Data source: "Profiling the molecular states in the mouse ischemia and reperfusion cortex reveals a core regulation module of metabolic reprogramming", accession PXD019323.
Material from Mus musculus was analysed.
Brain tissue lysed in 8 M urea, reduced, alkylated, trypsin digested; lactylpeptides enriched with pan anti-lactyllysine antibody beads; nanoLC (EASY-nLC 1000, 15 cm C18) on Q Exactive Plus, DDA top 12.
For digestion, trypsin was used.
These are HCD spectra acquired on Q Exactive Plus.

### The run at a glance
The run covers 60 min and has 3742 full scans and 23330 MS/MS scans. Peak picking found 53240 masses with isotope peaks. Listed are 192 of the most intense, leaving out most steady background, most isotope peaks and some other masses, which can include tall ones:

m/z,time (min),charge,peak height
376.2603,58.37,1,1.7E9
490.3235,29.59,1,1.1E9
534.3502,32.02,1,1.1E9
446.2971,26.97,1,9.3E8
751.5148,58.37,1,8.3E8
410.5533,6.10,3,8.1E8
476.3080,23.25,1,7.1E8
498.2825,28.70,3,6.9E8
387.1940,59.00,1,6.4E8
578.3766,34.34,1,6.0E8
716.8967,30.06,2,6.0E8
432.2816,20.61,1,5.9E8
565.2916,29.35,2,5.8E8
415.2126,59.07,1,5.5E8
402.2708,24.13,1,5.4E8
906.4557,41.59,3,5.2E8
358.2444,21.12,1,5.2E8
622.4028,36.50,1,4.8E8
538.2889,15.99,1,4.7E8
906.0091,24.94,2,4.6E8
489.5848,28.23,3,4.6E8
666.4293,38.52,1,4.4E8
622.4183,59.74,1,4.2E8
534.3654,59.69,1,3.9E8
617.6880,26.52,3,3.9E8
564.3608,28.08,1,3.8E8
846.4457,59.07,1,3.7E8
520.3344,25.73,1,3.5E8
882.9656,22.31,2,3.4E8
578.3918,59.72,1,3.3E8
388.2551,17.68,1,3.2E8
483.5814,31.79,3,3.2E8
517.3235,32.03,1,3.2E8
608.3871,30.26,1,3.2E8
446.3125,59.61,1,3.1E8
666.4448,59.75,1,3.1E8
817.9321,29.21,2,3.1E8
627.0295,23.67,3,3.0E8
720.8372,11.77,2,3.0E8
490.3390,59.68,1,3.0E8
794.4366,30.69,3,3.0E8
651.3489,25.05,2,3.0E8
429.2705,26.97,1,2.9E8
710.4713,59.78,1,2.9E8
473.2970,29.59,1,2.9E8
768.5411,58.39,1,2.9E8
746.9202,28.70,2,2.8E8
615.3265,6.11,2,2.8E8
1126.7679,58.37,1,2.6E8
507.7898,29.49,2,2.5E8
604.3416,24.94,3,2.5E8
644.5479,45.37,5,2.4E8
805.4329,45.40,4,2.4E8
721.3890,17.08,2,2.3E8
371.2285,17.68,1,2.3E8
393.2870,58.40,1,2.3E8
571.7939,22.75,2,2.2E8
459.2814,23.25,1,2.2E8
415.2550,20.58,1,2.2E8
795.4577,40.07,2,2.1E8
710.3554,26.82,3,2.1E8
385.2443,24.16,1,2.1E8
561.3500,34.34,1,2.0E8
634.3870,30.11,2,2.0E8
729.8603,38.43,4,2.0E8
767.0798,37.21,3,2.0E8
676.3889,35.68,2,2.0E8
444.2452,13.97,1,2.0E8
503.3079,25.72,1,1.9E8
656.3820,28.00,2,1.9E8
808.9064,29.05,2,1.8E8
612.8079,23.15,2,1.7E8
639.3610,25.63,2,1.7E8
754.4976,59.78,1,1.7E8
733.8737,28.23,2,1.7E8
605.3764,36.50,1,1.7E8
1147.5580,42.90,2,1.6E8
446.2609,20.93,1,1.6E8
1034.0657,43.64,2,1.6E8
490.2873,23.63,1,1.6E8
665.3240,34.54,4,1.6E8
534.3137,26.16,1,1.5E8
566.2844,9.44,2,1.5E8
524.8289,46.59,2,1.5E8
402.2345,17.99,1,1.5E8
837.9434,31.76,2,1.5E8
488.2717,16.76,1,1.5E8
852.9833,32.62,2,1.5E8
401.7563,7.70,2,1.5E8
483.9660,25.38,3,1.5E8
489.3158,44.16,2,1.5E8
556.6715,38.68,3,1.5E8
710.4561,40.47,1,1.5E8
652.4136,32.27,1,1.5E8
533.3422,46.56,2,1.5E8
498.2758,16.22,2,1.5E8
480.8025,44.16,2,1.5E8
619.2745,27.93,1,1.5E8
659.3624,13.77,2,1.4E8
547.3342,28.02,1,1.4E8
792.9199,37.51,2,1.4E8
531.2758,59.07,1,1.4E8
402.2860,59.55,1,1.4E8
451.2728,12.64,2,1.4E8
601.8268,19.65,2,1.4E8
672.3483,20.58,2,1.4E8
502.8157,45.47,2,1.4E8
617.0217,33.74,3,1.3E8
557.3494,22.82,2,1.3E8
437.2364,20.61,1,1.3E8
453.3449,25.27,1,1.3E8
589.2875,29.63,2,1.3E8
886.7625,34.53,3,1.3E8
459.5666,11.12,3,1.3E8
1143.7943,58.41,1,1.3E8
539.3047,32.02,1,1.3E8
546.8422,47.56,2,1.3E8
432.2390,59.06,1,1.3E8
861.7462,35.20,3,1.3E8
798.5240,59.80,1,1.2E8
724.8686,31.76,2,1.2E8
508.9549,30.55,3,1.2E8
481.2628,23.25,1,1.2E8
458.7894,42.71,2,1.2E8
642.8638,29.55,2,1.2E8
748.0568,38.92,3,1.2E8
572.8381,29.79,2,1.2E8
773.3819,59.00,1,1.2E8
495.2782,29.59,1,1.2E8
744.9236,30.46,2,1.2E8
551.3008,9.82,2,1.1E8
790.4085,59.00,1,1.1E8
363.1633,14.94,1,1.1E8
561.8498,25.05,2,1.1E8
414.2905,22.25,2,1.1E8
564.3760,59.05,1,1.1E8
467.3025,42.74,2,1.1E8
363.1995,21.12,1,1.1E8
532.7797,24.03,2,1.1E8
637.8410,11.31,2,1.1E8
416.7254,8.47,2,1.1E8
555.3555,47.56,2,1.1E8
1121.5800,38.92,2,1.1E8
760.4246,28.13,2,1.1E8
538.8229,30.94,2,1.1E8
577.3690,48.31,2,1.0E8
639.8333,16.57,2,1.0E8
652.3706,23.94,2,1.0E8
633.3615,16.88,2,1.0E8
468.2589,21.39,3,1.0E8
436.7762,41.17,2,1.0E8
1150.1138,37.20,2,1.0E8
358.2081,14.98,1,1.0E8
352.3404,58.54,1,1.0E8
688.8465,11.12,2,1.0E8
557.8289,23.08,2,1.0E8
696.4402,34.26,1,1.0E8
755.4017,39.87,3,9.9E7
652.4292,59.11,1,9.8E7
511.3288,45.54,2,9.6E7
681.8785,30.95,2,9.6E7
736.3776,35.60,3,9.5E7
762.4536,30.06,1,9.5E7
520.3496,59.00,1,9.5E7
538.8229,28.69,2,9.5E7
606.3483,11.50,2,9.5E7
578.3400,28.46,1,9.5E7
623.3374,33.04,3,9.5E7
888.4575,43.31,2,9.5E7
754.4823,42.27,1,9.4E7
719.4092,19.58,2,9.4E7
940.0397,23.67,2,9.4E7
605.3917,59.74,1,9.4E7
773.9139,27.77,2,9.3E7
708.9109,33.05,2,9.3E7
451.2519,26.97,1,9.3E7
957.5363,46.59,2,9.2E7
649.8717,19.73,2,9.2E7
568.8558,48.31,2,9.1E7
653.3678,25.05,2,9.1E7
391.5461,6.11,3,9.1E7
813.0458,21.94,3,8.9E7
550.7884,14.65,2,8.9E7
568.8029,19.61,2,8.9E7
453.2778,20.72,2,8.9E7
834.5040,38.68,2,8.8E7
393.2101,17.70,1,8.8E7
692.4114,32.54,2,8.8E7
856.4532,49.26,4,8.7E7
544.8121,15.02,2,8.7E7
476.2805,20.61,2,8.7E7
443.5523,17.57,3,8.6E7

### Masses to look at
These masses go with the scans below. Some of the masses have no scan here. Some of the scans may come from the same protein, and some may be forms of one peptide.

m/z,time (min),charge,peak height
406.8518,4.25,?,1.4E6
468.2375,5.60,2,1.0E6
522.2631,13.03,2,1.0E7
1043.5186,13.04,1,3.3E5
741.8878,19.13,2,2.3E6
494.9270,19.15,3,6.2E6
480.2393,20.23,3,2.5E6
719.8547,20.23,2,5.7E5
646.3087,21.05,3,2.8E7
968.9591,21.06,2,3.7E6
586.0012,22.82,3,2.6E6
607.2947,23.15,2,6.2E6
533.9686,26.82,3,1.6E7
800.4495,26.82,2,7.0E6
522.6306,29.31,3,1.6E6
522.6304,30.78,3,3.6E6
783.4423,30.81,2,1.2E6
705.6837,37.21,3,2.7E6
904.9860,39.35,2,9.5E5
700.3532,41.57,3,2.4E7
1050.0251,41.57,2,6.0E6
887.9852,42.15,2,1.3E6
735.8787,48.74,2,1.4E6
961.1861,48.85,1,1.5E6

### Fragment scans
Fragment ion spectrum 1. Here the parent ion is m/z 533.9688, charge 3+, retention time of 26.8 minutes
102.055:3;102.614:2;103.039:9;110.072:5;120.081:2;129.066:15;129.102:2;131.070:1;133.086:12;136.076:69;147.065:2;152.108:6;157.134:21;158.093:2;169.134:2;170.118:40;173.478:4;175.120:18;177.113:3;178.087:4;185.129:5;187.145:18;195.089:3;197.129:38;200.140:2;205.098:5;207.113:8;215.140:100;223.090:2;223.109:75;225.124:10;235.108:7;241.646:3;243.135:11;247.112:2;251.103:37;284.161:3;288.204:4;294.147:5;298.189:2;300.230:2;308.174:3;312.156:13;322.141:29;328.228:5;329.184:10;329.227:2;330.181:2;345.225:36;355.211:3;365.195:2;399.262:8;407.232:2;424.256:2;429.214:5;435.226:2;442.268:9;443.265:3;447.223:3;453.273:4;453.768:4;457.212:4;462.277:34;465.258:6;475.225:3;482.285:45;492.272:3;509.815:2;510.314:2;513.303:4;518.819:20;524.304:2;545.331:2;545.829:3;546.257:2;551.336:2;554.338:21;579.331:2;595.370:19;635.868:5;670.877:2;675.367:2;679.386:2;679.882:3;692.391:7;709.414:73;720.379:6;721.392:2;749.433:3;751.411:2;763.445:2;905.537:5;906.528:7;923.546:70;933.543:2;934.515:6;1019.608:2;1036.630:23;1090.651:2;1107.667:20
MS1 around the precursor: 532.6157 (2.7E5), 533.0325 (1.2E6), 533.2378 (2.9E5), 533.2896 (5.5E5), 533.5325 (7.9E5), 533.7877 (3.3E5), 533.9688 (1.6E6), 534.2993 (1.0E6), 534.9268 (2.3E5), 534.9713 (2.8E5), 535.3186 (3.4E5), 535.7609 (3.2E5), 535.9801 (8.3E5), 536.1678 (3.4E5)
Likeliest peptide: EISYAIK[hydroxyisobutyryl]NIHGIR
Match confidence: strong
Source protein: Dynamin-1 (Dnm1, P39053) (or a close relative)
Peak identities: 102.055 -> a1; 110.072 -> Imm-H; 136.076 -> Imm-Y; 157.134 -> AI-CO internal; 158.093 -> y1-NH3; 175.120 -> y1; 185.129 -> AI internal; 195.089 -> HG internal; 207.113 -> YA-CO internal; 215.140 -> a2; 223.109 -> SY-CO internal; 225.124 -> b2-H2O; 235.108 -> YA internal; 241.646 -> y4(2+); 243.135 -> b2; 251.103 -> SY internal; 288.204 -> y2; 298.189 -> y5(2+); 308.174 -> IHG internal; 312.156 -> b3-H2O; 322.141 -> SYA internal; 329.184 -> K[hydroxyisobutyryl]N internal; 345.225 -> y3; 355.211 -> y6(2+); 365.195 -> NIH internal; 399.262 -> AIK[hydroxyisobutyryl] internal; 435.226 -> ISYA internal; 442.268 -> IK[hydroxyisobutyryl]N internal; 453.768 -> y7-NH3(2+); 462.277 -> y7(2+); 465.258 -> y4-NH3; 475.225 -> b4-H2O; 482.285 -> y4; 513.303 -> AIK[hydroxyisobutyryl]N internal; 518.819 -> y8(2+); 545.829 -> y9-NH3(2+); 546.257 -> b5-H2O; 554.338 -> y9(2+); 579.331 -> K[hydroxyisobutyryl]NIH internal; 595.370 -> y5; 635.868 -> y10(2+); 670.877 -> y11-NH3(2+); 679.386 -> y11(2+); 679.882 -> y11(2+) 13C; 692.391 -> y6-NH3; 709.414 -> y6; 923.546 -> y7; 1019.608 -> y8-NH3; 1036.630 -> y8; 1107.667 -> y9

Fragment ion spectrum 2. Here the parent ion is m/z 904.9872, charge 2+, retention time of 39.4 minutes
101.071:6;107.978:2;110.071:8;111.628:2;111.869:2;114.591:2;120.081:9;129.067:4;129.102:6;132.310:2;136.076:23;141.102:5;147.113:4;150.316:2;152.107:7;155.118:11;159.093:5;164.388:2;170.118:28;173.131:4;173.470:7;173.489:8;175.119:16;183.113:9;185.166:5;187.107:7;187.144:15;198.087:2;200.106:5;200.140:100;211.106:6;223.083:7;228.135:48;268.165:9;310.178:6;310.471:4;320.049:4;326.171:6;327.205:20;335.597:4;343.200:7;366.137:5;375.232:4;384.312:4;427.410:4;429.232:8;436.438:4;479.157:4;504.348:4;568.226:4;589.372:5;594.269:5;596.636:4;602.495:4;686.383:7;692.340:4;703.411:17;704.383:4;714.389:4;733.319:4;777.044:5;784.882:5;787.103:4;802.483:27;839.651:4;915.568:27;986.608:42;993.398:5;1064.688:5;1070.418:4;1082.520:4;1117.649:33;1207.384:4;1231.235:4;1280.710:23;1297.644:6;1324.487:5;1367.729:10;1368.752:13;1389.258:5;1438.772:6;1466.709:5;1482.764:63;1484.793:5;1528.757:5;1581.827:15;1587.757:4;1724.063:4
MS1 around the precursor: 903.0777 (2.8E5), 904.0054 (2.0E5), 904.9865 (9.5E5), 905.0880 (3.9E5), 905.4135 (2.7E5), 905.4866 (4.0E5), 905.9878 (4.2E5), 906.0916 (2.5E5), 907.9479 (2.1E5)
Likeliest peptide: NLVDSYMAIVNK[hydroxyisobutyryl]TVR
Match confidence: strong
Source protein: Dynamin-1 (Dnm1, P39053)
Peak identities: 136.076 -> Imm-Y; 175.119 -> y1; 200.140 -> a2; 211.106 -> b2-NH3; 228.135 -> b2; 310.178 -> b3-NH3; 327.205 -> b3; 375.232 -> y3; 589.372 -> y4; 686.383 -> y5-NH3; 703.411 -> y5; 802.483 -> y6; 915.568 -> y7; 986.608 -> y8; 1117.649 -> y9; 1280.710 -> y10; 1367.729 -> y11; 1482.764 -> y12; 1581.827 -> y13

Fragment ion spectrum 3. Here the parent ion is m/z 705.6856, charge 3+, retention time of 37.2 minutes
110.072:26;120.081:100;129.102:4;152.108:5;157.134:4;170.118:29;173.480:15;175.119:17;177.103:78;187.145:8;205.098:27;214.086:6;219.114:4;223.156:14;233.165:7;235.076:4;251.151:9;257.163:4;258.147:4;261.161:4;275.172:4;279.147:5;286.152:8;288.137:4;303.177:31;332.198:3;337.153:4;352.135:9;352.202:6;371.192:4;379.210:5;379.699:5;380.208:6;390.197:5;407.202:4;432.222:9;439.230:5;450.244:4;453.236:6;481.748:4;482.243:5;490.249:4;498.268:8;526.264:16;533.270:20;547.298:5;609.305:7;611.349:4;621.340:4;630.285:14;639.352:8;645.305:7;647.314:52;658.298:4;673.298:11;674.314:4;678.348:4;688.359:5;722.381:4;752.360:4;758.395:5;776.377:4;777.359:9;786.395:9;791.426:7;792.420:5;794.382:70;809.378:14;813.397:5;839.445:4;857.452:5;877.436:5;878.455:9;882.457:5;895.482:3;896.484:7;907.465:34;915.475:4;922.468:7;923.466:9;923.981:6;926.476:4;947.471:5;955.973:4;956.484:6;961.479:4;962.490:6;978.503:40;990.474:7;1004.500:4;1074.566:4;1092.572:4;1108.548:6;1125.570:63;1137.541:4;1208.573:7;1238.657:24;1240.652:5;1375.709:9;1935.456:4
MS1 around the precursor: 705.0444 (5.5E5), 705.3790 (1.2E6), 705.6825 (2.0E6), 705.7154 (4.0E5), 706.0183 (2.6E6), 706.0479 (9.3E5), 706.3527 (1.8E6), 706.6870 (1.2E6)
Likeliest peptide: GFM[Oxidation]SSK[hydroxyisobutyryl]HIFALFNTEQR
Match confidence: strong
Source protein: Dynamin-1 (Dnm1, P39053)
Peak identities: 110.072 -> Imm-H; 120.081 -> Imm-F; 175.119 -> y1; 177.103 -> a2; 205.098 -> b2; 219.114 -> FA internal; 223.156 -> HI-CO internal; 233.165 -> IF-CO internal; 235.076 -> M[Oxidation]S internal; 251.151 -> HI internal; 261.161 -> IF internal; 286.152 -> y2-NH3; 288.137 -> b3-CH4SO; 303.177 -> y2; 332.198 -> IFA internal; 352.135 -> b3; 352.202 -> K[hydroxyisobutyryl]H internal; 432.222 -> y3; 439.230 -> SK[hydroxyisobutyryl]H internal; 526.264 -> SSK[hydroxyisobutyryl]H internal; 533.270 -> y4; 630.285 -> y5-NH3; 647.314 -> y5; 688.359 -> y11(2+); 776.377 -> y6-H2O; 777.359 -> y6-NH3; 794.382 -> y6; 882.457 -> y14(2+); 907.465 -> y7; 923.981 -> y15-CH4SO(2+); 926.476 -> b8-CH4SO; 947.471 -> y15-NH3(2+); 955.973 -> y15(2+); 961.479 -> y8-NH3; 978.503 -> y8; 990.474 -> b8; 1108.548 -> y9-NH3; 1125.570 -> y9; 1137.541 -> b9; 1208.573 -> b10; 1238.657 -> y10; 1375.709 -> y11

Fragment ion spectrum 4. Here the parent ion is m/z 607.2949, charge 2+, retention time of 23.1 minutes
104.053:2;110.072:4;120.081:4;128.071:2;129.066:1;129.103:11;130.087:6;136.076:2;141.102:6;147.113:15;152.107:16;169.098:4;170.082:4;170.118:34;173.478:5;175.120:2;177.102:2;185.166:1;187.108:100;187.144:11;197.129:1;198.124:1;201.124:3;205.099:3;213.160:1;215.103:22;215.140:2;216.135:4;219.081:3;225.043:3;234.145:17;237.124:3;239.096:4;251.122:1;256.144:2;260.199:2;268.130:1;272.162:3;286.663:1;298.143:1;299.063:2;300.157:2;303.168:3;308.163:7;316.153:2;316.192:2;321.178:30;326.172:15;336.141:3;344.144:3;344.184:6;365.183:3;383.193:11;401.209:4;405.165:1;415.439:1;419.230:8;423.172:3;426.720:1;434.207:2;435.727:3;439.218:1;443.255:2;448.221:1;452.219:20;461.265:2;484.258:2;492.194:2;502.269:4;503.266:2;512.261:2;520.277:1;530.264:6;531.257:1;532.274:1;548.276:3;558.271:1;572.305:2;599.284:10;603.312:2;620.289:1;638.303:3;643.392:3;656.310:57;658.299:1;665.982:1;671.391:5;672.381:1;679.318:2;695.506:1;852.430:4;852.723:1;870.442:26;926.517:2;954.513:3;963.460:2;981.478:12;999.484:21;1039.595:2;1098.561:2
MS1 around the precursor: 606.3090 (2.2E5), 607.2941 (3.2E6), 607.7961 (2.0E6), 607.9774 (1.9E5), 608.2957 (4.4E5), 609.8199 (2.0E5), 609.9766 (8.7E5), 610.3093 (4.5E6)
Likeliest peptide: DVEK[hydroxyisobutyryl]GFMSSK
Match confidence: strong
Source protein: Dynamin-1 (Dnm1, P39053) (or a close relative)
Peak identities: 104.053 -> Imm-M; 120.081 -> Imm-F; 129.103 -> y1-H2O; 130.087 -> y1-NH3; 147.113 -> y1; 177.102 -> GF-CO internal; 187.108 -> a2; 205.099 -> GF internal; 215.103 -> b2; 216.135 -> y2-H2O; 219.081 -> MS internal; 234.145 -> y2; 272.162 -> K[hydroxyisobutyryl]G internal; 303.168 -> y3-H2O; 316.153 -> a3; 321.178 -> y3; 326.172 -> EK[hydroxyisobutyryl]-H2O internal; 336.141 -> GFM internal; 344.144 -> b3; 344.184 -> EK[hydroxyisobutyryl] internal; 419.230 -> K[hydroxyisobutyryl]GF internal; 423.172 -> GFMS internal; 426.720 -> y7-H2O(2+); 434.207 -> y4-H2O; 435.727 -> y7(2+); 443.255 -> VEK[hydroxyisobutyryl] internal; 452.219 -> y4; 548.276 -> EK[hydroxyisobutyryl]GF internal; 599.284 -> y5; 638.303 -> y6-H2O; 656.310 -> y6; 852.430 -> y7-H2O; 870.442 -> y7; 981.478 -> y8-H2O; 999.484 -> y8; 1098.561 -> y9

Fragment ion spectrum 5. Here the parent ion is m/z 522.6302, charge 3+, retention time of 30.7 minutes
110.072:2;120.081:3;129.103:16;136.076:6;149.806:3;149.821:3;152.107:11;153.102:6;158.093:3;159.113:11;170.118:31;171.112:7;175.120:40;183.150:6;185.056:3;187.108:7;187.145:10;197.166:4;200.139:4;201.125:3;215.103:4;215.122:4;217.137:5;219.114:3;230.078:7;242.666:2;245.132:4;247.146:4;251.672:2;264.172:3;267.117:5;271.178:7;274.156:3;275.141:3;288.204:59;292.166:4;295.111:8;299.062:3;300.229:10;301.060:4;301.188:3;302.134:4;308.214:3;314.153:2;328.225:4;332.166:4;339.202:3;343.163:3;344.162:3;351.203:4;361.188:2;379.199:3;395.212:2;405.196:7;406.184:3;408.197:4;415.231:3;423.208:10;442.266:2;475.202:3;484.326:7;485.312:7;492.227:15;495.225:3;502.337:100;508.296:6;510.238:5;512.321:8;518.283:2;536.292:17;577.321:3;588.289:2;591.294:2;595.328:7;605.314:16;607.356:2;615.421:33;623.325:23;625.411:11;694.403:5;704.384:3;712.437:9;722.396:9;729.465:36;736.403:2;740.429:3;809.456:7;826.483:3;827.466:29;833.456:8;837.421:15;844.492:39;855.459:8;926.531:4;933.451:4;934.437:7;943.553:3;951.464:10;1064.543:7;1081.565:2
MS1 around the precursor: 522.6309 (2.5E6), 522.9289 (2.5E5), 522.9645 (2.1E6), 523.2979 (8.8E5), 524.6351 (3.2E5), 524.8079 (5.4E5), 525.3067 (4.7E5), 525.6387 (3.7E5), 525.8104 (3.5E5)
Likeliest peptide: KYMLSVDNLK[hydroxyisobutyryl]LR
Match confidence: strong
Source protein: Dynamin-1 (Dnm1, P39053)
Peak identities: 136.076 -> Imm-Y; 158.093 -> y1-NH3; 159.113 -> SV-CO internal; 175.120 -> y1; 187.108 -> SV internal; 201.125 -> LS internal; 215.103 -> VD internal; 217.137 -> ML-CO internal; 230.078 -> DN internal; 245.132 -> ML internal; 251.672 -> y3(2+); 264.172 -> a2; 267.117 -> YM-CO internal; 271.178 -> y2-NH3; 274.156 -> b2-H2O; 275.141 -> b2-NH3; 288.204 -> y2; 292.166 -> b2; 295.111 -> YM internal; 300.229 -> LK[hydroxyisobutyryl]-CO internal; 302.134 -> SVD internal; 308.214 -> y4(2+); 314.153 -> MLS-H2O internal; 328.225 -> LK[hydroxyisobutyryl] internal; 332.166 -> MLS internal; 343.163 -> DNL internal; 395.212 -> a3; 405.196 -> b3-H2O; 406.184 -> b3-NH3; 408.197 -> YML internal; 423.208 -> b3; 442.266 -> NLK[hydroxyisobutyryl] internal; 484.326 -> y3-H2O; 485.312 -> y3-NH3; 495.225 -> YMLS internal; 502.337 -> y3; 508.296 -> a4; 518.283 -> b4-H2O; 536.292 -> b4; 595.328 -> a5; 605.314 -> b5-H2O; 615.421 -> y4; 623.325 -> b5; 694.403 -> a6; 704.384 -> b6-H2O; 712.437 -> y5-NH3; 722.396 -> b6; 729.465 -> y5; 826.483 -> y6-H2O; 827.466 -> y6-NH3; 837.421 -> b7; 844.492 -> y6; 926.531 -> y7-NH3; 933.451 -> b8-H2O; 934.437 -> b8-NH3; 943.553 -> y7; 951.464 -> b8; 1064.543 -> b9

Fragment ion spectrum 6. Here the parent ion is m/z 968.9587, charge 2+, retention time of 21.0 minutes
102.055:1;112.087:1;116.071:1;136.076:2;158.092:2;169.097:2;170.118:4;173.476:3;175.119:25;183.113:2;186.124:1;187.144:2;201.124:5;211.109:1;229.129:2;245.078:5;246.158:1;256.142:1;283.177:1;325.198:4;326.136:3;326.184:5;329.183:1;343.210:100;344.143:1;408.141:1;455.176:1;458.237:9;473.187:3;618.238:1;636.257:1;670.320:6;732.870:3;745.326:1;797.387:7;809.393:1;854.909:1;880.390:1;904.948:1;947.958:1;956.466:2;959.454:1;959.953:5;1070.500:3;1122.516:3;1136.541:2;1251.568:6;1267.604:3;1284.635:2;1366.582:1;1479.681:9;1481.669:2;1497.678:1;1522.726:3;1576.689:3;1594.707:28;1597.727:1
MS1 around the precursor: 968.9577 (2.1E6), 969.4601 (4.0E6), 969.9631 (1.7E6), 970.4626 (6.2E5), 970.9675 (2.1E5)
Likeliest peptide: EVDEYK[hydroxyisobutyryl]NFRPDDPAR
Match confidence: strong
Source protein: Dynamin-1 (Dnm1, P39053)
Peak identities: 102.055 -> a1; 112.087 -> Imm-R-NH3; 136.076 -> Imm-Y; 158.092 -> y1-NH3; 169.097 -> PA internal; 175.119 -> y1; 201.124 -> a2; 211.109 -> b2-H2O; 229.129 -> y2-NH3; 245.078 -> DE internal; 246.158 -> y2; 325.198 -> y3-H2O; 326.136 -> b3-H2O; 326.184 -> y3-NH3; 329.183 -> K[hydroxyisobutyryl]N internal; 343.210 -> y3; 344.143 -> b3; 408.141 -> DEY internal; 455.176 -> b4-H2O; 458.237 -> y4; 473.187 -> b4; 618.238 -> b5-H2O; 636.257 -> b5; 670.320 -> y6; 732.870 -> y11(2+); 797.387 -> y12(2+); 809.393 -> y7-NH3; 854.909 -> y13(2+); 956.466 -> y8-NH3; 959.953 -> precursor-H2O(2+); 1070.500 -> y9-NH3; 1267.604 -> b9; 1284.635 -> y10-NH3; 1479.681 -> b11; 1576.689 -> b12-H2O; 1594.707 -> b12

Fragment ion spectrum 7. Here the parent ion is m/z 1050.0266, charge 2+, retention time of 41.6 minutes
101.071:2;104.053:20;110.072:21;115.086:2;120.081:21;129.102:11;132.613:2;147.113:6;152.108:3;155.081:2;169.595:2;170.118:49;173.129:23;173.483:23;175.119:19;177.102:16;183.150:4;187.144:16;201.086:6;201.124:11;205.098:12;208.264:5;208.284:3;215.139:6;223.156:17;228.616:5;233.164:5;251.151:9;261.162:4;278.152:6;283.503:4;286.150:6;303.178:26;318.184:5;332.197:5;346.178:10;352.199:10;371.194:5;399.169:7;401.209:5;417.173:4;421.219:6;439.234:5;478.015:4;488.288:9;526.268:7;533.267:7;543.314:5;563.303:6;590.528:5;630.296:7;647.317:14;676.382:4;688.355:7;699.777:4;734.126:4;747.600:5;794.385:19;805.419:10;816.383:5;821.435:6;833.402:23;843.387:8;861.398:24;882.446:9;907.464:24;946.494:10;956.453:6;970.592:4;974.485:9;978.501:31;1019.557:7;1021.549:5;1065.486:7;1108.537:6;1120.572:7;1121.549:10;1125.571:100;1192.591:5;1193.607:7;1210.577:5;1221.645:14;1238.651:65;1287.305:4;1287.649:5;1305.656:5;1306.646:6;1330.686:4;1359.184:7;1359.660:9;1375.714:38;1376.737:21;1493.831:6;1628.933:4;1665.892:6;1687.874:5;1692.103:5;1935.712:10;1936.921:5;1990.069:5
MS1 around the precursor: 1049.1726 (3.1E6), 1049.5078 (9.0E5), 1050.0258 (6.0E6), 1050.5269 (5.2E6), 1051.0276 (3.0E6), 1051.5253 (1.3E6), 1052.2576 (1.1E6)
Compared with scan 3, the neutral mass is about 16.00 Da lighter. Shared peaks include scan 3's y6, y7, y8, y9, y10, y11, y11(2+) and y14(2+). Shifted by that mass: that scan's b8 to 974.485, b9 to 1121.549, b10 to 1192.591.
Likeliest peptide: GFMSSK[hydroxyisobutyryl]HIFALFNTEQR
Match confidence: strong
Source protein: Dynamin-1 (Dnm1, P39053)
Peak identities: 101.071 -> Imm-Q; 104.053 -> Imm-M; 110.072 -> Imm-H; 120.081 -> Imm-F; 175.119 -> y1; 177.102 -> a2; 205.098 -> b2; 223.156 -> HI-CO internal; 233.164 -> IF-CO internal; 251.151 -> HI internal; 261.162 -> IF internal; 286.150 -> y2-NH3; 303.178 -> y2; 332.197 -> IFA internal; 352.199 -> K[hydroxyisobutyryl]H internal; 421.219 -> SK[hydroxyisobutyryl]H-H2O internal; 439.234 -> SK[hydroxyisobutyryl]H internal; 533.267 -> y4; 630.296 -> y5-NH3; 647.317 -> y5; 688.355 -> y11(2+); 794.385 -> y6; 833.402 -> a7; 843.387 -> b7-H2O; 861.398 -> b7; 882.446 -> y14(2+); 907.464 -> y7; 956.453 -> b8-H2O; 974.485 -> b8; 978.501 -> y8; 1108.537 -> y9-NH3; 1121.549 -> b9; 1125.571 -> y9; 1192.591 -> b10; 1221.645 -> y10-NH3; 1238.651 -> y10; 1287.649 -> b11-H2O; 1305.656 -> b11; 1375.714 -> y11

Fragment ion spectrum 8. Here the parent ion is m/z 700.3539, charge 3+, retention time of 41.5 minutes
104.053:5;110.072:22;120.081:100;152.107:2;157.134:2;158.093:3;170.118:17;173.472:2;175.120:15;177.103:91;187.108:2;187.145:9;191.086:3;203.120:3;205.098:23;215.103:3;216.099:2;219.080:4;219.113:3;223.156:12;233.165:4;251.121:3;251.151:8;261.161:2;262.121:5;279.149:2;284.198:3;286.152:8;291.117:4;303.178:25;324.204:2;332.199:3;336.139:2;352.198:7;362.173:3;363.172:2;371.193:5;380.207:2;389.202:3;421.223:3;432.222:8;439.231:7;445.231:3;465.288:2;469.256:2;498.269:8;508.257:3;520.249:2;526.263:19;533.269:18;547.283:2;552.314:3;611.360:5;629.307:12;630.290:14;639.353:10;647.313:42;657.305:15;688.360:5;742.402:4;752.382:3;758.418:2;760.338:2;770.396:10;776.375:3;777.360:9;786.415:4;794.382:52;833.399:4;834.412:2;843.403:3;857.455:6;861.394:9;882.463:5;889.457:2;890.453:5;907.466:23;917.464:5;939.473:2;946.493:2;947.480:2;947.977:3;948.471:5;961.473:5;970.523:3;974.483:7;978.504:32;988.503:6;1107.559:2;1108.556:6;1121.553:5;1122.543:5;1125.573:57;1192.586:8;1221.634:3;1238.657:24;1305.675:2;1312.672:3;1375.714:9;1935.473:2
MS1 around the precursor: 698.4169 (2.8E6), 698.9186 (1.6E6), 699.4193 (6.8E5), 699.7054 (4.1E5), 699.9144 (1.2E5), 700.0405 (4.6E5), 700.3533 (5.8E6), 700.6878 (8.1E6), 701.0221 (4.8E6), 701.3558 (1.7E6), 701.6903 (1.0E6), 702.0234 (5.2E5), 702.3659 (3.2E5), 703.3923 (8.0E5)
Same neutral mass as scan 7, in a different charge state and at about the same time. Recurring here: that scan's y6, y7, y8, y9, y10, y11, y11(2+) and y14(2+).
Likeliest peptide: GFMSSK[hydroxyisobutyryl]HIFALFNTEQR
Match confidence: strong
Source protein: Dynamin-1 (Dnm1, P39053)
Peak identities: 104.053 -> Imm-M; 110.072 -> Imm-H; 120.081 -> Imm-F; 158.093 -> y1-NH3; 175.120 -> y1; 177.103 -> a2; 191.086 -> MS-CO internal; 205.098 -> b2; 216.099 -> NT internal; 219.080 -> MS internal; 219.113 -> FA internal; 223.156 -> HI-CO internal; 233.165 -> IF-CO internal; 251.151 -> HI internal; 261.161 -> IF internal; 262.121 -> FN internal; 286.152 -> y2-NH3; 303.178 -> y2; 324.204 -> K[hydroxyisobutyryl]H-CO internal; 332.199 -> IFA internal; 336.139 -> b3; 352.198 -> K[hydroxyisobutyryl]H internal; 371.193 -> SSK[hydroxyisobutyryl]-H2O internal; 389.202 -> SSK[hydroxyisobutyryl] internal; 421.223 -> SK[hydroxyisobutyryl]H-H2O internal; 432.222 -> y3; 439.231 -> SK[hydroxyisobutyryl]H internal; 445.231 -> y7-H2O(2+); 469.256 -> HIFA internal; 520.249 -> MSSK[hydroxyisobutyryl] internal; 526.263 -> SSK[hydroxyisobutyryl]H internal; 533.269 -> y4; 552.314 -> SK[hydroxyisobutyryl]HI internal; 629.307 -> y5-H2O; 630.290 -> y5-NH3; 647.313 -> y5; 688.360 -> y11(2+); 776.375 -> y6-H2O; 777.360 -> y6-NH3; 794.382 -> y6; 833.399 -> a7; 834.412 -> b14(2+); 861.394 -> b7; 882.463 -> y14(2+); 889.457 -> y7-H2O; 907.466 -> y7; 939.473 -> y15-NH3(2+); 947.977 -> y15(2+); 948.471 -> y15(2+) 13C; 961.473 -> y8-NH3; 974.483 -> b8; 978.504 -> y8; 1107.559 -> y9-H2O; 1108.556 -> y9-NH3; 1121.553 -> b9; 1125.573 -> y9; 1192.586 -> b10; 1221.634 -> y10-NH3; 1238.657 -> y10; 1305.675 -> b11; 1375.714 -> y11

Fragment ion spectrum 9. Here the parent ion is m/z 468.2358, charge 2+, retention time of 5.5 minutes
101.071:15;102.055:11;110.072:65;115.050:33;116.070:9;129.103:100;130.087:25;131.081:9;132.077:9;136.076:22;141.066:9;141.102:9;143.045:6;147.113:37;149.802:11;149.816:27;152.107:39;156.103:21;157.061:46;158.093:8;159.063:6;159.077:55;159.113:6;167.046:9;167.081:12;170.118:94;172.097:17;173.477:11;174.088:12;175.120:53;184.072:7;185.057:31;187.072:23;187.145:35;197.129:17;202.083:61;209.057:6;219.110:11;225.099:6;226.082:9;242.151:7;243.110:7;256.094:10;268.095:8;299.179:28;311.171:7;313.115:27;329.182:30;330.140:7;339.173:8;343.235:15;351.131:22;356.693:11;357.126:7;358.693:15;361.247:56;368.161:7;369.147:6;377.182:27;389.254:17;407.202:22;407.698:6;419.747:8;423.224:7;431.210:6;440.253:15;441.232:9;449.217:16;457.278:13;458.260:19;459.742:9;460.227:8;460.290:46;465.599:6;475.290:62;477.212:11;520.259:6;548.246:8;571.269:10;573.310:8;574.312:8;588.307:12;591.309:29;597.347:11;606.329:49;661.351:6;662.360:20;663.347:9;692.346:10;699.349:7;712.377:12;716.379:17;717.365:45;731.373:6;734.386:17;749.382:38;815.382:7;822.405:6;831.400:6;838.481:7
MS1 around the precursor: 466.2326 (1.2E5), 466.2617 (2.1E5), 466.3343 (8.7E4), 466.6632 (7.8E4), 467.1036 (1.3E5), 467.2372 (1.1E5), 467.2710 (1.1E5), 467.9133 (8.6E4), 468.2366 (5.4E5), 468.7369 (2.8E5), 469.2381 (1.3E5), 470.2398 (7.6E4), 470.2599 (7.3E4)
Likeliest peptide: SNQMNK[hydroxyisobutyryl]K
Match confidence: strong
Source protein: Dynamin-1 (Dnm1, P39053)
Peak identities: 101.071 -> Imm-Q; 129.103 -> y1-H2O; 130.087 -> y1-NH3; 147.113 -> y1; 174.088 -> a2; 184.072 -> b2-H2O; 185.057 -> b2-NH3; 202.083 -> b2; 313.115 -> b3-NH3; 330.140 -> b3; 343.235 -> y2-H2O; 361.247 -> y2; 457.278 -> y3-H2O; 458.260 -> y3-NH3; 460.227 -> MNK[hydroxyisobutyryl] internal; 475.290 -> y3; 606.329 -> y4; 717.365 -> y5-NH3; 734.386 -> y5; 831.400 -> y6-NH3

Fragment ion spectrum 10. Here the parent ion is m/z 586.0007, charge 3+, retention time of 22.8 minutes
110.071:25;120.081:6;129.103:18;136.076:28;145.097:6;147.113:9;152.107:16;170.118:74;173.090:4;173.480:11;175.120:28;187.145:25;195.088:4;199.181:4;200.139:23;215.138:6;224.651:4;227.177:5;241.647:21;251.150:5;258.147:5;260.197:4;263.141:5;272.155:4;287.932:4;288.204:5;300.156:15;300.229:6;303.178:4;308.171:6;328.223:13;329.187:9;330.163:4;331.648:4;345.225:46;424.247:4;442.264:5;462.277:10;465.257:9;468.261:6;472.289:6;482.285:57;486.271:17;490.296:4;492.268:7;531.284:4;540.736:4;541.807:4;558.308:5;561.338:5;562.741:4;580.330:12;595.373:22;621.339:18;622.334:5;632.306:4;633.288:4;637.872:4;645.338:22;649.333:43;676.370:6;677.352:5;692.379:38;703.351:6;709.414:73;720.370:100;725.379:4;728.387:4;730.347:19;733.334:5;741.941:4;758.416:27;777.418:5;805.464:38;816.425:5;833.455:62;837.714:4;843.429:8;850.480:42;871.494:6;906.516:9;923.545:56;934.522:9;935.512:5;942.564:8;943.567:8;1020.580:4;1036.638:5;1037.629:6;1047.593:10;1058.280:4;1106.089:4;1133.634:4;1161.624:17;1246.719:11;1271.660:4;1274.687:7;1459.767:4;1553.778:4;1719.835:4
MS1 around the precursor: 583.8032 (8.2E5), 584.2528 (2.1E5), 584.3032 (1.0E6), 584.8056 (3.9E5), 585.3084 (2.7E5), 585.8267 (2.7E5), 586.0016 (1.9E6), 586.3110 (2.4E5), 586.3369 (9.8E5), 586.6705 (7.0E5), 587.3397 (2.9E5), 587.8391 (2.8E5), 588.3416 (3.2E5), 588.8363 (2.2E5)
Relative to scan 1, the neutral mass is about 156.10 Da heavier. The peaks in common include that scan's y3, y4, y4(2+), y5, y6, y7, y7(2+) and y8.
Likeliest peptide: REISYAIK[hydroxyisobutyryl]NIHGIR
Match confidence: strong
Source protein: Dynamin-1 (Dnm1, P39053) (or a close relative)
Peak identities: 110.071 -> Imm-H; 136.076 -> Imm-Y; 175.120 -> y1; 195.088 -> HG internal; 241.647 -> y4(2+); 251.150 -> IH internal; 288.204 -> y2; 300.229 -> IK[hydroxyisobutyryl]-CO internal; 308.171 -> IHG internal; 328.223 -> IK[hydroxyisobutyryl] internal; 345.225 -> y3; 462.277 -> y7(2+); 465.257 -> y4-NH3; 468.261 -> b4-H2O; 482.285 -> y4; 486.271 -> b4; 580.330 -> precursor-NH3(3+); 595.373 -> y5; 621.339 -> a5; 632.306 -> b5-NH3; 649.333 -> b5; 692.379 -> a6; 703.351 -> b6-NH3; 709.414 -> y6; 720.370 -> b6; 805.464 -> a7; 816.425 -> b7-NH3; 833.455 -> b7; 906.516 -> y7-NH3; 923.545 -> y7; 1036.638 -> y8; 1047.593 -> b8; 1133.634 -> a9; 1161.624 -> b9

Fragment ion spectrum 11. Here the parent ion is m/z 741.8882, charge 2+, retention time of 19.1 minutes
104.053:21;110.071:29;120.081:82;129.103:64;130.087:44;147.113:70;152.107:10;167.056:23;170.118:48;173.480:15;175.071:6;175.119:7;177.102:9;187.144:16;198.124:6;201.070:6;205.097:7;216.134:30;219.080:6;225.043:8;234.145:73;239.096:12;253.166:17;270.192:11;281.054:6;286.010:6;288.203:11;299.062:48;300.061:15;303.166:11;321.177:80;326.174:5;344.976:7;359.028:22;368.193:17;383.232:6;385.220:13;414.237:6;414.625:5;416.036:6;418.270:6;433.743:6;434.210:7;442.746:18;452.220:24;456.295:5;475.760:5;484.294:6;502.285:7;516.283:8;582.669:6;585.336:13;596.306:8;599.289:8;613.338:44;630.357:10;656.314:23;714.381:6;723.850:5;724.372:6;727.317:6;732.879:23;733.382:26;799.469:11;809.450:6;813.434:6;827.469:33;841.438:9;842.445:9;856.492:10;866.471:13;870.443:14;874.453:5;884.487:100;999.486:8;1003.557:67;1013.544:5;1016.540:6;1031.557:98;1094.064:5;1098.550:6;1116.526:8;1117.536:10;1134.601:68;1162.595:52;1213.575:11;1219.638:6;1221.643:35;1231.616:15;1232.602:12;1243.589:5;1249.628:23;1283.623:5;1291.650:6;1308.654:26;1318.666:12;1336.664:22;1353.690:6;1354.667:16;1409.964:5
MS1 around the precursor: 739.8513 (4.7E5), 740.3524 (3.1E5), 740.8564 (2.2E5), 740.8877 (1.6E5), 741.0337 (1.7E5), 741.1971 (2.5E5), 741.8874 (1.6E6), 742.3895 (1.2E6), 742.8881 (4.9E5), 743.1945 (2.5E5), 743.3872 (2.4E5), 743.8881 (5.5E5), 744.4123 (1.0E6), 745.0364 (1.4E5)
Against scan 4, this peptide measures about 269.19 Da heavier. The peaks in common include that scan's y2, y3, y4, y5, y6, y7, y8 and y9. Moved by the same mass: that scan's b2 to 484.294 (b4 here), b3 to 613.338 (b5 here).
Likeliest peptide: LRDVEK[hydroxyisobutyryl]GFMSSK
Match confidence: strong
Source protein: Dynamin-1 (Dnm1, P39053)
Peak identities: 104.053 -> Imm-M; 120.081 -> Imm-F; 129.103 -> y1-H2O; 130.087 -> y1-NH3; 147.113 -> y1; 175.071 -> SS internal; 177.102 -> GF-CO internal; 201.070 -> MS-H2O internal; 205.097 -> GF internal; 216.134 -> y2-H2O; 219.080 -> MS internal; 234.145 -> y2; 253.166 -> b2-NH3; 270.192 -> b2; 303.166 -> y3-H2O; 321.177 -> y3; 368.193 -> b3-NH3; 385.220 -> b3; 414.237 -> b6(2+); 433.743 -> b7-H2O(2+); 434.210 -> y4-H2O; 442.746 -> b7(2+); 452.220 -> y4; 456.295 -> a4; 484.294 -> b4; 516.283 -> b8(2+); 585.336 -> a5; 596.306 -> b5-NH3; 599.289 -> y5; 613.338 -> b5; 656.314 -> y6; 732.879 -> precursor-H2O(2+); 733.382 -> precursor-NH3(2+); 799.469 -> a6; 809.450 -> b6-H2O; 827.469 -> b6; 856.492 -> a7; 866.471 -> b7-H2O; 870.443 -> y7; 884.487 -> b7; 999.486 -> y8; 1003.557 -> a8; 1013.544 -> b8-H2O; 1031.557 -> b8; 1098.550 -> y9; 1134.601 -> a9; 1162.595 -> b9; 1213.575 -> y10; 1221.643 -> a10; 1231.616 -> b10-H2O; 1232.602 -> b10-NH3; 1249.628 -> b10; 1318.666 -> b11-H2O; 1336.664 -> b11

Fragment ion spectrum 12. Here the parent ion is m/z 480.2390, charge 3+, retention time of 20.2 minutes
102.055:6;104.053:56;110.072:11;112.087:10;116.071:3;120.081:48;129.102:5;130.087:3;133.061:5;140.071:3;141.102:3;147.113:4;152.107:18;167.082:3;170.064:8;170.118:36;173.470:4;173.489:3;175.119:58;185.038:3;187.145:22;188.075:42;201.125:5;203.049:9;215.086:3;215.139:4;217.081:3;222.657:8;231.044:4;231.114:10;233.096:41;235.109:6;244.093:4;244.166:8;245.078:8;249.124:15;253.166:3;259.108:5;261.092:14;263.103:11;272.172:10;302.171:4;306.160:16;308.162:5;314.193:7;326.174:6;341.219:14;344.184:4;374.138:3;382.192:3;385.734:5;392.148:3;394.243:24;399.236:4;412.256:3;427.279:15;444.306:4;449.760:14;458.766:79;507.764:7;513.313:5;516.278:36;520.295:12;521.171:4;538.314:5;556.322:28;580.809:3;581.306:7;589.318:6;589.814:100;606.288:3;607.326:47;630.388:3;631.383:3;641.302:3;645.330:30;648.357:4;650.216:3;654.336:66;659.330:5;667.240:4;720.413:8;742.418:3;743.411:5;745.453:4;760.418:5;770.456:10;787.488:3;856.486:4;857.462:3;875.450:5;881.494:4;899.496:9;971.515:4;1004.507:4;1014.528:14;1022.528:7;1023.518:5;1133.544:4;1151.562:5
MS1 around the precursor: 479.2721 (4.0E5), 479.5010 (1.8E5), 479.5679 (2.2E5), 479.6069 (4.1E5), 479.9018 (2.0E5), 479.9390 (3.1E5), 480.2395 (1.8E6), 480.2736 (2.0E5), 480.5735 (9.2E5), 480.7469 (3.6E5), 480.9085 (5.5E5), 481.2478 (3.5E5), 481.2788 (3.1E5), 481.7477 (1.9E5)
Likeliest peptide: MEFDEK[hydroxyisobutyryl]ELRR
Match confidence: strong
Source protein: Dynamin-1 (Dnm1, P39053)
Peak identities: 102.055 -> Imm-E; 104.053 -> Imm-M; 112.087 -> Imm-R-NH3; 120.081 -> Imm-F; 175.119 -> y1; 217.081 -> DE-CO internal; 222.657 -> y3(2+); 233.096 -> a2; 235.109 -> FD-CO internal; 245.078 -> DE internal; 261.092 -> b2; 263.103 -> FD internal; 314.193 -> y2-NH3; 326.174 -> EK[hydroxyisobutyryl]-H2O internal; 344.184 -> EK[hydroxyisobutyryl] internal; 374.138 -> EFD-H2O internal; 385.734 -> y5-NH3(2+); 392.148 -> EFD internal; 394.243 -> y5(2+); 399.236 -> ELR internal; 427.279 -> y3-NH3; 444.306 -> y3; 449.760 -> y6-H2O(2+); 458.766 -> y6(2+); 507.764 -> y7-NH3(2+); 516.278 -> y7(2+); 556.322 -> y4-NH3; 580.809 -> y8-H2O(2+); 581.306 -> y8-NH3(2+); 589.814 -> y8(2+); 645.330 -> y9-H2O(2+); 654.336 -> y9(2+); 770.456 -> y5-NH3; 787.488 -> y5; 899.496 -> y6-NH3; 1014.528 -> y7-NH3

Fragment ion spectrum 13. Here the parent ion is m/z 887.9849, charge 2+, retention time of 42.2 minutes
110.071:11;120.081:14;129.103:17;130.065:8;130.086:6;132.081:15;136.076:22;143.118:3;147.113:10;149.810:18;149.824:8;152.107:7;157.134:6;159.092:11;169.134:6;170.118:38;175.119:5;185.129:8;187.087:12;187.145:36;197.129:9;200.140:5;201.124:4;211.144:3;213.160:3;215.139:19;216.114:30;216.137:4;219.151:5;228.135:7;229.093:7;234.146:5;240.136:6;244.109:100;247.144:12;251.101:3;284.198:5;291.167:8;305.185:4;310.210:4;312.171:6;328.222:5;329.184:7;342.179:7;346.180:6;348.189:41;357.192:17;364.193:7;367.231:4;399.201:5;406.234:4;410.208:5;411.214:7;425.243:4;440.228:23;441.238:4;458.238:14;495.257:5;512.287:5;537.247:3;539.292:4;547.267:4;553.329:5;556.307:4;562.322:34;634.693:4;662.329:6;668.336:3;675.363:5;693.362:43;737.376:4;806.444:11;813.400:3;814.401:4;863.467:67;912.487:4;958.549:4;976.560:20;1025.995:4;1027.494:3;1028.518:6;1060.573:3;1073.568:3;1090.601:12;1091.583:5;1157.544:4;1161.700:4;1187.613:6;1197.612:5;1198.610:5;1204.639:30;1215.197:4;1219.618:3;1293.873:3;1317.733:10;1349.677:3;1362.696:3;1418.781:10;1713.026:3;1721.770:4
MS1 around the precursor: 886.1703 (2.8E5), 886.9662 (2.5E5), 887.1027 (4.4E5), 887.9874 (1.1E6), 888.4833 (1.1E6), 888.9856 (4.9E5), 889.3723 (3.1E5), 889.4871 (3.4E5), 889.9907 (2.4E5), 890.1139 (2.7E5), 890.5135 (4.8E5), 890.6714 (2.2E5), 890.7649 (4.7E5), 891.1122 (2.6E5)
Likeliest peptide: GWLTINNIGIMK[hydroxyisobutyryl]GGSK
Match confidence: strong
Source protein: Dynamin-1 (Dnm1, P39053)
Peak identities: 129.103 -> y1-H2O; 130.086 -> y1-NH3; 147.113 -> y1; 159.092 -> Imm-W; 187.145 -> LT-CO internal; 197.129 -> LT-H2O internal; 200.140 -> IN-CO internal; 215.139 -> LT internal; 216.114 -> a2; 216.137 -> y2-H2O; 228.135 -> IN internal; 229.093 -> NN internal; 234.146 -> y2; 244.109 -> b2; 284.198 -> IGI internal; 291.167 -> y3; 328.222 -> LTI internal; 329.184 -> TIN internal; 342.179 -> INN internal; 346.180 -> MK[hydroxyisobutyryl] internal; 348.189 -> y4; 357.192 -> b3; 399.201 -> NNIG internal; 440.228 -> b4-H2O; 458.238 -> b4; 562.322 -> y5; 668.336 -> b6-NH3; 693.362 -> y6; 806.444 -> y7; 863.467 -> y8; 912.487 -> b8; 958.549 -> y9-H2O; 976.560 -> y9; 1073.568 -> y10-NH3; 1090.601 -> y10; 1187.613 -> y11-NH3; 1204.639 -> y11; 1317.733 -> y12; 1418.781 -> y13

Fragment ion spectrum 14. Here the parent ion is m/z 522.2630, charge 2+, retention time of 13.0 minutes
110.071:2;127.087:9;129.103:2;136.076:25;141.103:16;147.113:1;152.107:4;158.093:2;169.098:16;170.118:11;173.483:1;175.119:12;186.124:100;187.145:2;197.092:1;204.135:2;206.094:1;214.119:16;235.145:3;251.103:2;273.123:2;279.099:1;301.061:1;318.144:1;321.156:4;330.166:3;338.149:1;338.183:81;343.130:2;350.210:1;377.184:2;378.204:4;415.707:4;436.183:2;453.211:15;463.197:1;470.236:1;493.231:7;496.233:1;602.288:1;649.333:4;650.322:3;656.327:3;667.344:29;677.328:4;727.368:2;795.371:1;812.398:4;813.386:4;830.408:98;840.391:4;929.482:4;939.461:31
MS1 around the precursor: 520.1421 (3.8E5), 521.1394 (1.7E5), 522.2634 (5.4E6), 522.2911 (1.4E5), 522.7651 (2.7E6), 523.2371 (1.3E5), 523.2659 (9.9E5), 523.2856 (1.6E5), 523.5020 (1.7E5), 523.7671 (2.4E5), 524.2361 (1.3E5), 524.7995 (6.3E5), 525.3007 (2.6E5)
Likeliest peptide: NVYK[hydroxyisobutyryl]DYR
Match confidence: strong
Source protein: Dynamin-1 (Dnm1, P39053) (or a close relative)
Peak identities: 136.076 -> Imm-Y; 158.093 -> y1-NH3; 175.119 -> y1; 186.124 -> a2; 197.092 -> b2-NH3; 214.119 -> b2; 251.103 -> DY-CO internal; 279.099 -> DY internal; 321.156 -> y2-NH3; 330.166 -> K[hydroxyisobutyryl]D internal; 338.183 -> y2; 350.210 -> YK[hydroxyisobutyryl]-CO internal; 377.184 -> b3; 378.204 -> YK[hydroxyisobutyryl] internal; 415.707 -> y5(2+); 436.183 -> y3-NH3; 453.211 -> y3; 493.231 -> YK[hydroxyisobutyryl]D internal; 649.333 -> y4-H2O; 650.322 -> y4-NH3; 667.344 -> y4; 812.398 -> y5-H2O; 813.386 -> y5-NH3; 830.408 -> y5; 929.482 -> y6

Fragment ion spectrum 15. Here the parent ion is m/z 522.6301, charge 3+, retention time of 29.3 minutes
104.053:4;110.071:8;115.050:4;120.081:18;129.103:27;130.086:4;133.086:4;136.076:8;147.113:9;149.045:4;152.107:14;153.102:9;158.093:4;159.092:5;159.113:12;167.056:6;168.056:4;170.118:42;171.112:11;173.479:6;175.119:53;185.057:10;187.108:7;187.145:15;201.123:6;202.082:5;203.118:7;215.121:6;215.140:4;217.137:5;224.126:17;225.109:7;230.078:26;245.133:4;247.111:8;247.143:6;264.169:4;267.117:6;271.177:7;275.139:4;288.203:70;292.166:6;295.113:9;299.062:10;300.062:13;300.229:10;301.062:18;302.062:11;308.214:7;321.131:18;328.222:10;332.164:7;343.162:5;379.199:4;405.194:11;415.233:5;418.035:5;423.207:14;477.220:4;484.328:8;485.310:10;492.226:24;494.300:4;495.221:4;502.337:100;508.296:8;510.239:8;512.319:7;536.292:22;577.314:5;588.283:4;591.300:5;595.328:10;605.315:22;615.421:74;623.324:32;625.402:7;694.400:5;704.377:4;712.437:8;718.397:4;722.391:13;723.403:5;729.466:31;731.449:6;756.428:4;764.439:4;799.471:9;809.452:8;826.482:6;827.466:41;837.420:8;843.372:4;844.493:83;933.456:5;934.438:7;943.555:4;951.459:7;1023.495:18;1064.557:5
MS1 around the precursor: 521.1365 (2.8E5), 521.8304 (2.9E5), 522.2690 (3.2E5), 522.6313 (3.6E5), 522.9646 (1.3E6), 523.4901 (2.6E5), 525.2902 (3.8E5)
The same precursor as scan 5. Recurring here: scan 5's y1, y2, y3, y4, y4(2+), y5, y6 and y7.
Likeliest peptide: KYMLSVDNLK[hydroxyisobutyryl]LR
Match confidence: strong
Source protein: Dynamin-1 (Dnm1, P39053)
Peak identities: 104.053 -> Imm-M; 136.076 -> Imm-Y; 158.093 -> y1-NH3; 159.113 -> SV-CO internal; 175.119 -> y1; 187.108 -> SV internal; 201.123 -> LS internal; 202.082 -> DN-CO internal; 217.137 -> ML-CO internal; 230.078 -> DN internal; 245.133 -> ML internal; 264.169 -> a2; 267.117 -> YM-CO internal; 271.177 -> y2-NH3; 275.139 -> b2-NH3; 288.203 -> y2; 292.166 -> b2; 295.113 -> YM internal; 300.229 -> LK[hydroxyisobutyryl]-CO internal; 308.214 -> y4(2+); 328.222 -> LK[hydroxyisobutyryl] internal; 332.164 -> MLS internal; 343.162 -> DNL internal; 405.194 -> b3-H2O; 423.207 -> b3; 484.328 -> y3-H2O; 485.310 -> y3-NH3; 502.337 -> y3; 508.296 -> a4; 536.292 -> b4; 595.328 -> a5; 605.315 -> b5-H2O; 615.421 -> y4; 623.324 -> b5; 694.400 -> a6; 704.377 -> b6-H2O; 712.437 -> y5-NH3; 722.391 -> b6; 729.466 -> y5; 826.482 -> y6-H2O; 827.466 -> y6-NH3; 837.420 -> b7; 844.493 -> y6; 933.456 -> b8-H2O; 934.438 -> b8-NH3; 943.555 -> y7; 951.459 -> b8; 1064.557 -> b9

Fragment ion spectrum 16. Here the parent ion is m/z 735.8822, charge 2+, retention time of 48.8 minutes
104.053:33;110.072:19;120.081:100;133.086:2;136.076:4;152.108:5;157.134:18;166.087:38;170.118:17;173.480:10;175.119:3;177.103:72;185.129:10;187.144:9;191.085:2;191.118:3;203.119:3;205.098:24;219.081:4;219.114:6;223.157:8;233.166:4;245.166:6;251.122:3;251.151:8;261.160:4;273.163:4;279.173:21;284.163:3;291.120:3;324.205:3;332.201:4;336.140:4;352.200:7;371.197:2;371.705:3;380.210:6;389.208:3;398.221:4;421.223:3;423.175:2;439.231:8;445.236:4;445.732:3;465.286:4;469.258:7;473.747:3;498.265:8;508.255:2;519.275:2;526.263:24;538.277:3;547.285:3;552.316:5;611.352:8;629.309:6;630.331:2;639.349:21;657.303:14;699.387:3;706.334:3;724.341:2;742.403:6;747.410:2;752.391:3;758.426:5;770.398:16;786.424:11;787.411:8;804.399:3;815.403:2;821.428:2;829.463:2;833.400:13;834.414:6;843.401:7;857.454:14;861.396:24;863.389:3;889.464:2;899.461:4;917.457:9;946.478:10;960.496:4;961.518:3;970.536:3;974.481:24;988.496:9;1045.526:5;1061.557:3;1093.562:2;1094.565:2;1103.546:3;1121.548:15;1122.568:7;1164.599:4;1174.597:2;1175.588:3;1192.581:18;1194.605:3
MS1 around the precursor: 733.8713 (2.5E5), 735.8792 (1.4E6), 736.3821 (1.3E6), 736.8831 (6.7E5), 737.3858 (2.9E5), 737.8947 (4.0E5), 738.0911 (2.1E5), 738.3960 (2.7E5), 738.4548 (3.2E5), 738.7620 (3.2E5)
Relative to scan 7, this peptide measures about 628.29 Da lighter. Recurring here: scan 7's b2, b7, b8, b9 and b10. Moved by the same mass: that scan's y7 to 279.173 (y2 here).
Likeliest peptide: GFMSSK[hydroxyisobutyryl]HIFALF
Match confidence: strong
Source protein: Dynamin-1 (Dnm1, P39053)
Peak identities: 104.053 -> Imm-M; 110.072 -> Imm-H; 120.081 -> Imm-F; 157.134 -> AL-CO internal; 166.087 -> y1; 177.103 -> a2; 185.129 -> AL internal; 191.085 -> MS-CO internal; 191.118 -> FA-CO internal; 205.098 -> b2; 219.081 -> MS internal; 219.114 -> FA internal; 223.157 -> HI-CO internal; 251.151 -> HI internal; 261.160 -> y2-H2O; 279.173 -> y2; 324.205 -> K[hydroxyisobutyryl]H-CO internal; 332.201 -> y3-H2O; 336.140 -> b3; 352.200 -> K[hydroxyisobutyryl]H internal; 398.221 -> HIF internal; 421.223 -> SK[hydroxyisobutyryl]H-H2O internal; 423.175 -> b4; 439.231 -> SK[hydroxyisobutyryl]H internal; 465.286 -> K[hydroxyisobutyryl]HI internal; 469.258 -> HIFA internal; 526.263 -> SSK[hydroxyisobutyryl]H internal; 552.316 -> SK[hydroxyisobutyryl]HI internal; 706.334 -> b6-H2O; 724.341 -> b6; 833.400 -> a7; 861.396 -> b7; 974.481 -> b8; 1103.546 -> b9-H2O; 1121.548 -> b9; 1164.599 -> a10; 1192.581 -> b10

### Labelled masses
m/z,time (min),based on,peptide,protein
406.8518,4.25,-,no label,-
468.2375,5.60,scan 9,SNQMNK[hydroxyisobutyryl]K,Dnm1
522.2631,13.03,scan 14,NVYK[hydroxyisobutyryl]DYR,Dnm1 (or a close relative)
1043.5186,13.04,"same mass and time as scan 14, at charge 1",NVYK[hydroxyisobutyryl]DYR,Dnm1 (or a close relative)
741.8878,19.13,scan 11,LRDVEK[hydroxyisobutyryl]GFMSSK,Dnm1
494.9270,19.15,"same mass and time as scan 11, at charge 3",LRDVEK[hydroxyisobutyryl]GFMSSK,Dnm1
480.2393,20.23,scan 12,MEFDEK[hydroxyisobutyryl]ELRR,Dnm1
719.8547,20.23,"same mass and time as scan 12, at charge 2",MEFDEK[hydroxyisobutyryl]ELRR,Dnm1
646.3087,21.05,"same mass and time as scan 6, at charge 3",EVDEYK[hydroxyisobutyryl]NFRPDDPAR,Dnm1
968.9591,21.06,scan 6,EVDEYK[hydroxyisobutyryl]NFRPDDPAR,Dnm1
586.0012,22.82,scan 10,REISYAIK[hydroxyisobutyryl]NIHGIR,Dnm1 (or a close relative)
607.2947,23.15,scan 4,DVEK[hydroxyisobutyryl]GFMSSK,Dnm1 (or a close relative)
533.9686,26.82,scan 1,EISYAIK[hydroxyisobutyryl]NIHGIR,Dnm1 (or a close relative)
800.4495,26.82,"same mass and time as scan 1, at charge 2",EISYAIK[hydroxyisobutyryl]NIHGIR,Dnm1 (or a close relative)
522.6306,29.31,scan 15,KYMLSVDNLK[hydroxyisobutyryl]LR,Dnm1
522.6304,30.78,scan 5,KYMLSVDNLK[hydroxyisobutyryl]LR,Dnm1
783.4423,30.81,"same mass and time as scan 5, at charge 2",KYMLSVDNLK[hydroxyisobutyryl]LR,Dnm1
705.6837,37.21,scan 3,GFM[Oxidation]SSK[hydroxyisobutyryl]HIFALFNTEQR,Dnm1
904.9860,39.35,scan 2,NLVDSYMAIVNK[hydroxyisobutyryl]TVR,Dnm1
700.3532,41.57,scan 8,GFMSSK[hydroxyisobutyryl]HIFALFNTEQR,Dnm1
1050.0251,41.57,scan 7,GFMSSK[hydroxyisobutyryl]HIFALFNTEQR,Dnm1
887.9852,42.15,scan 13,GWLTINNIGIMK[hydroxyisobutyryl]GGSK,Dnm1
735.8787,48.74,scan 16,GFMSSK[hydroxyisobutyryl]HIFALF,Dnm1
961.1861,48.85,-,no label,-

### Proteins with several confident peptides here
- Scans 1, 2, 3, 4, 5, 6, 7, 8, 9, 10, 11, 12, 13, 14, 15 and 16: 13 peptides of Dynamin-1 (Dnm1, P39053). These scans cover residues 310-324, 377-399, 503-509, 524-539, 562-601 and 664-678 of its 867 residues. 4 of the peptides could also come from a close relative.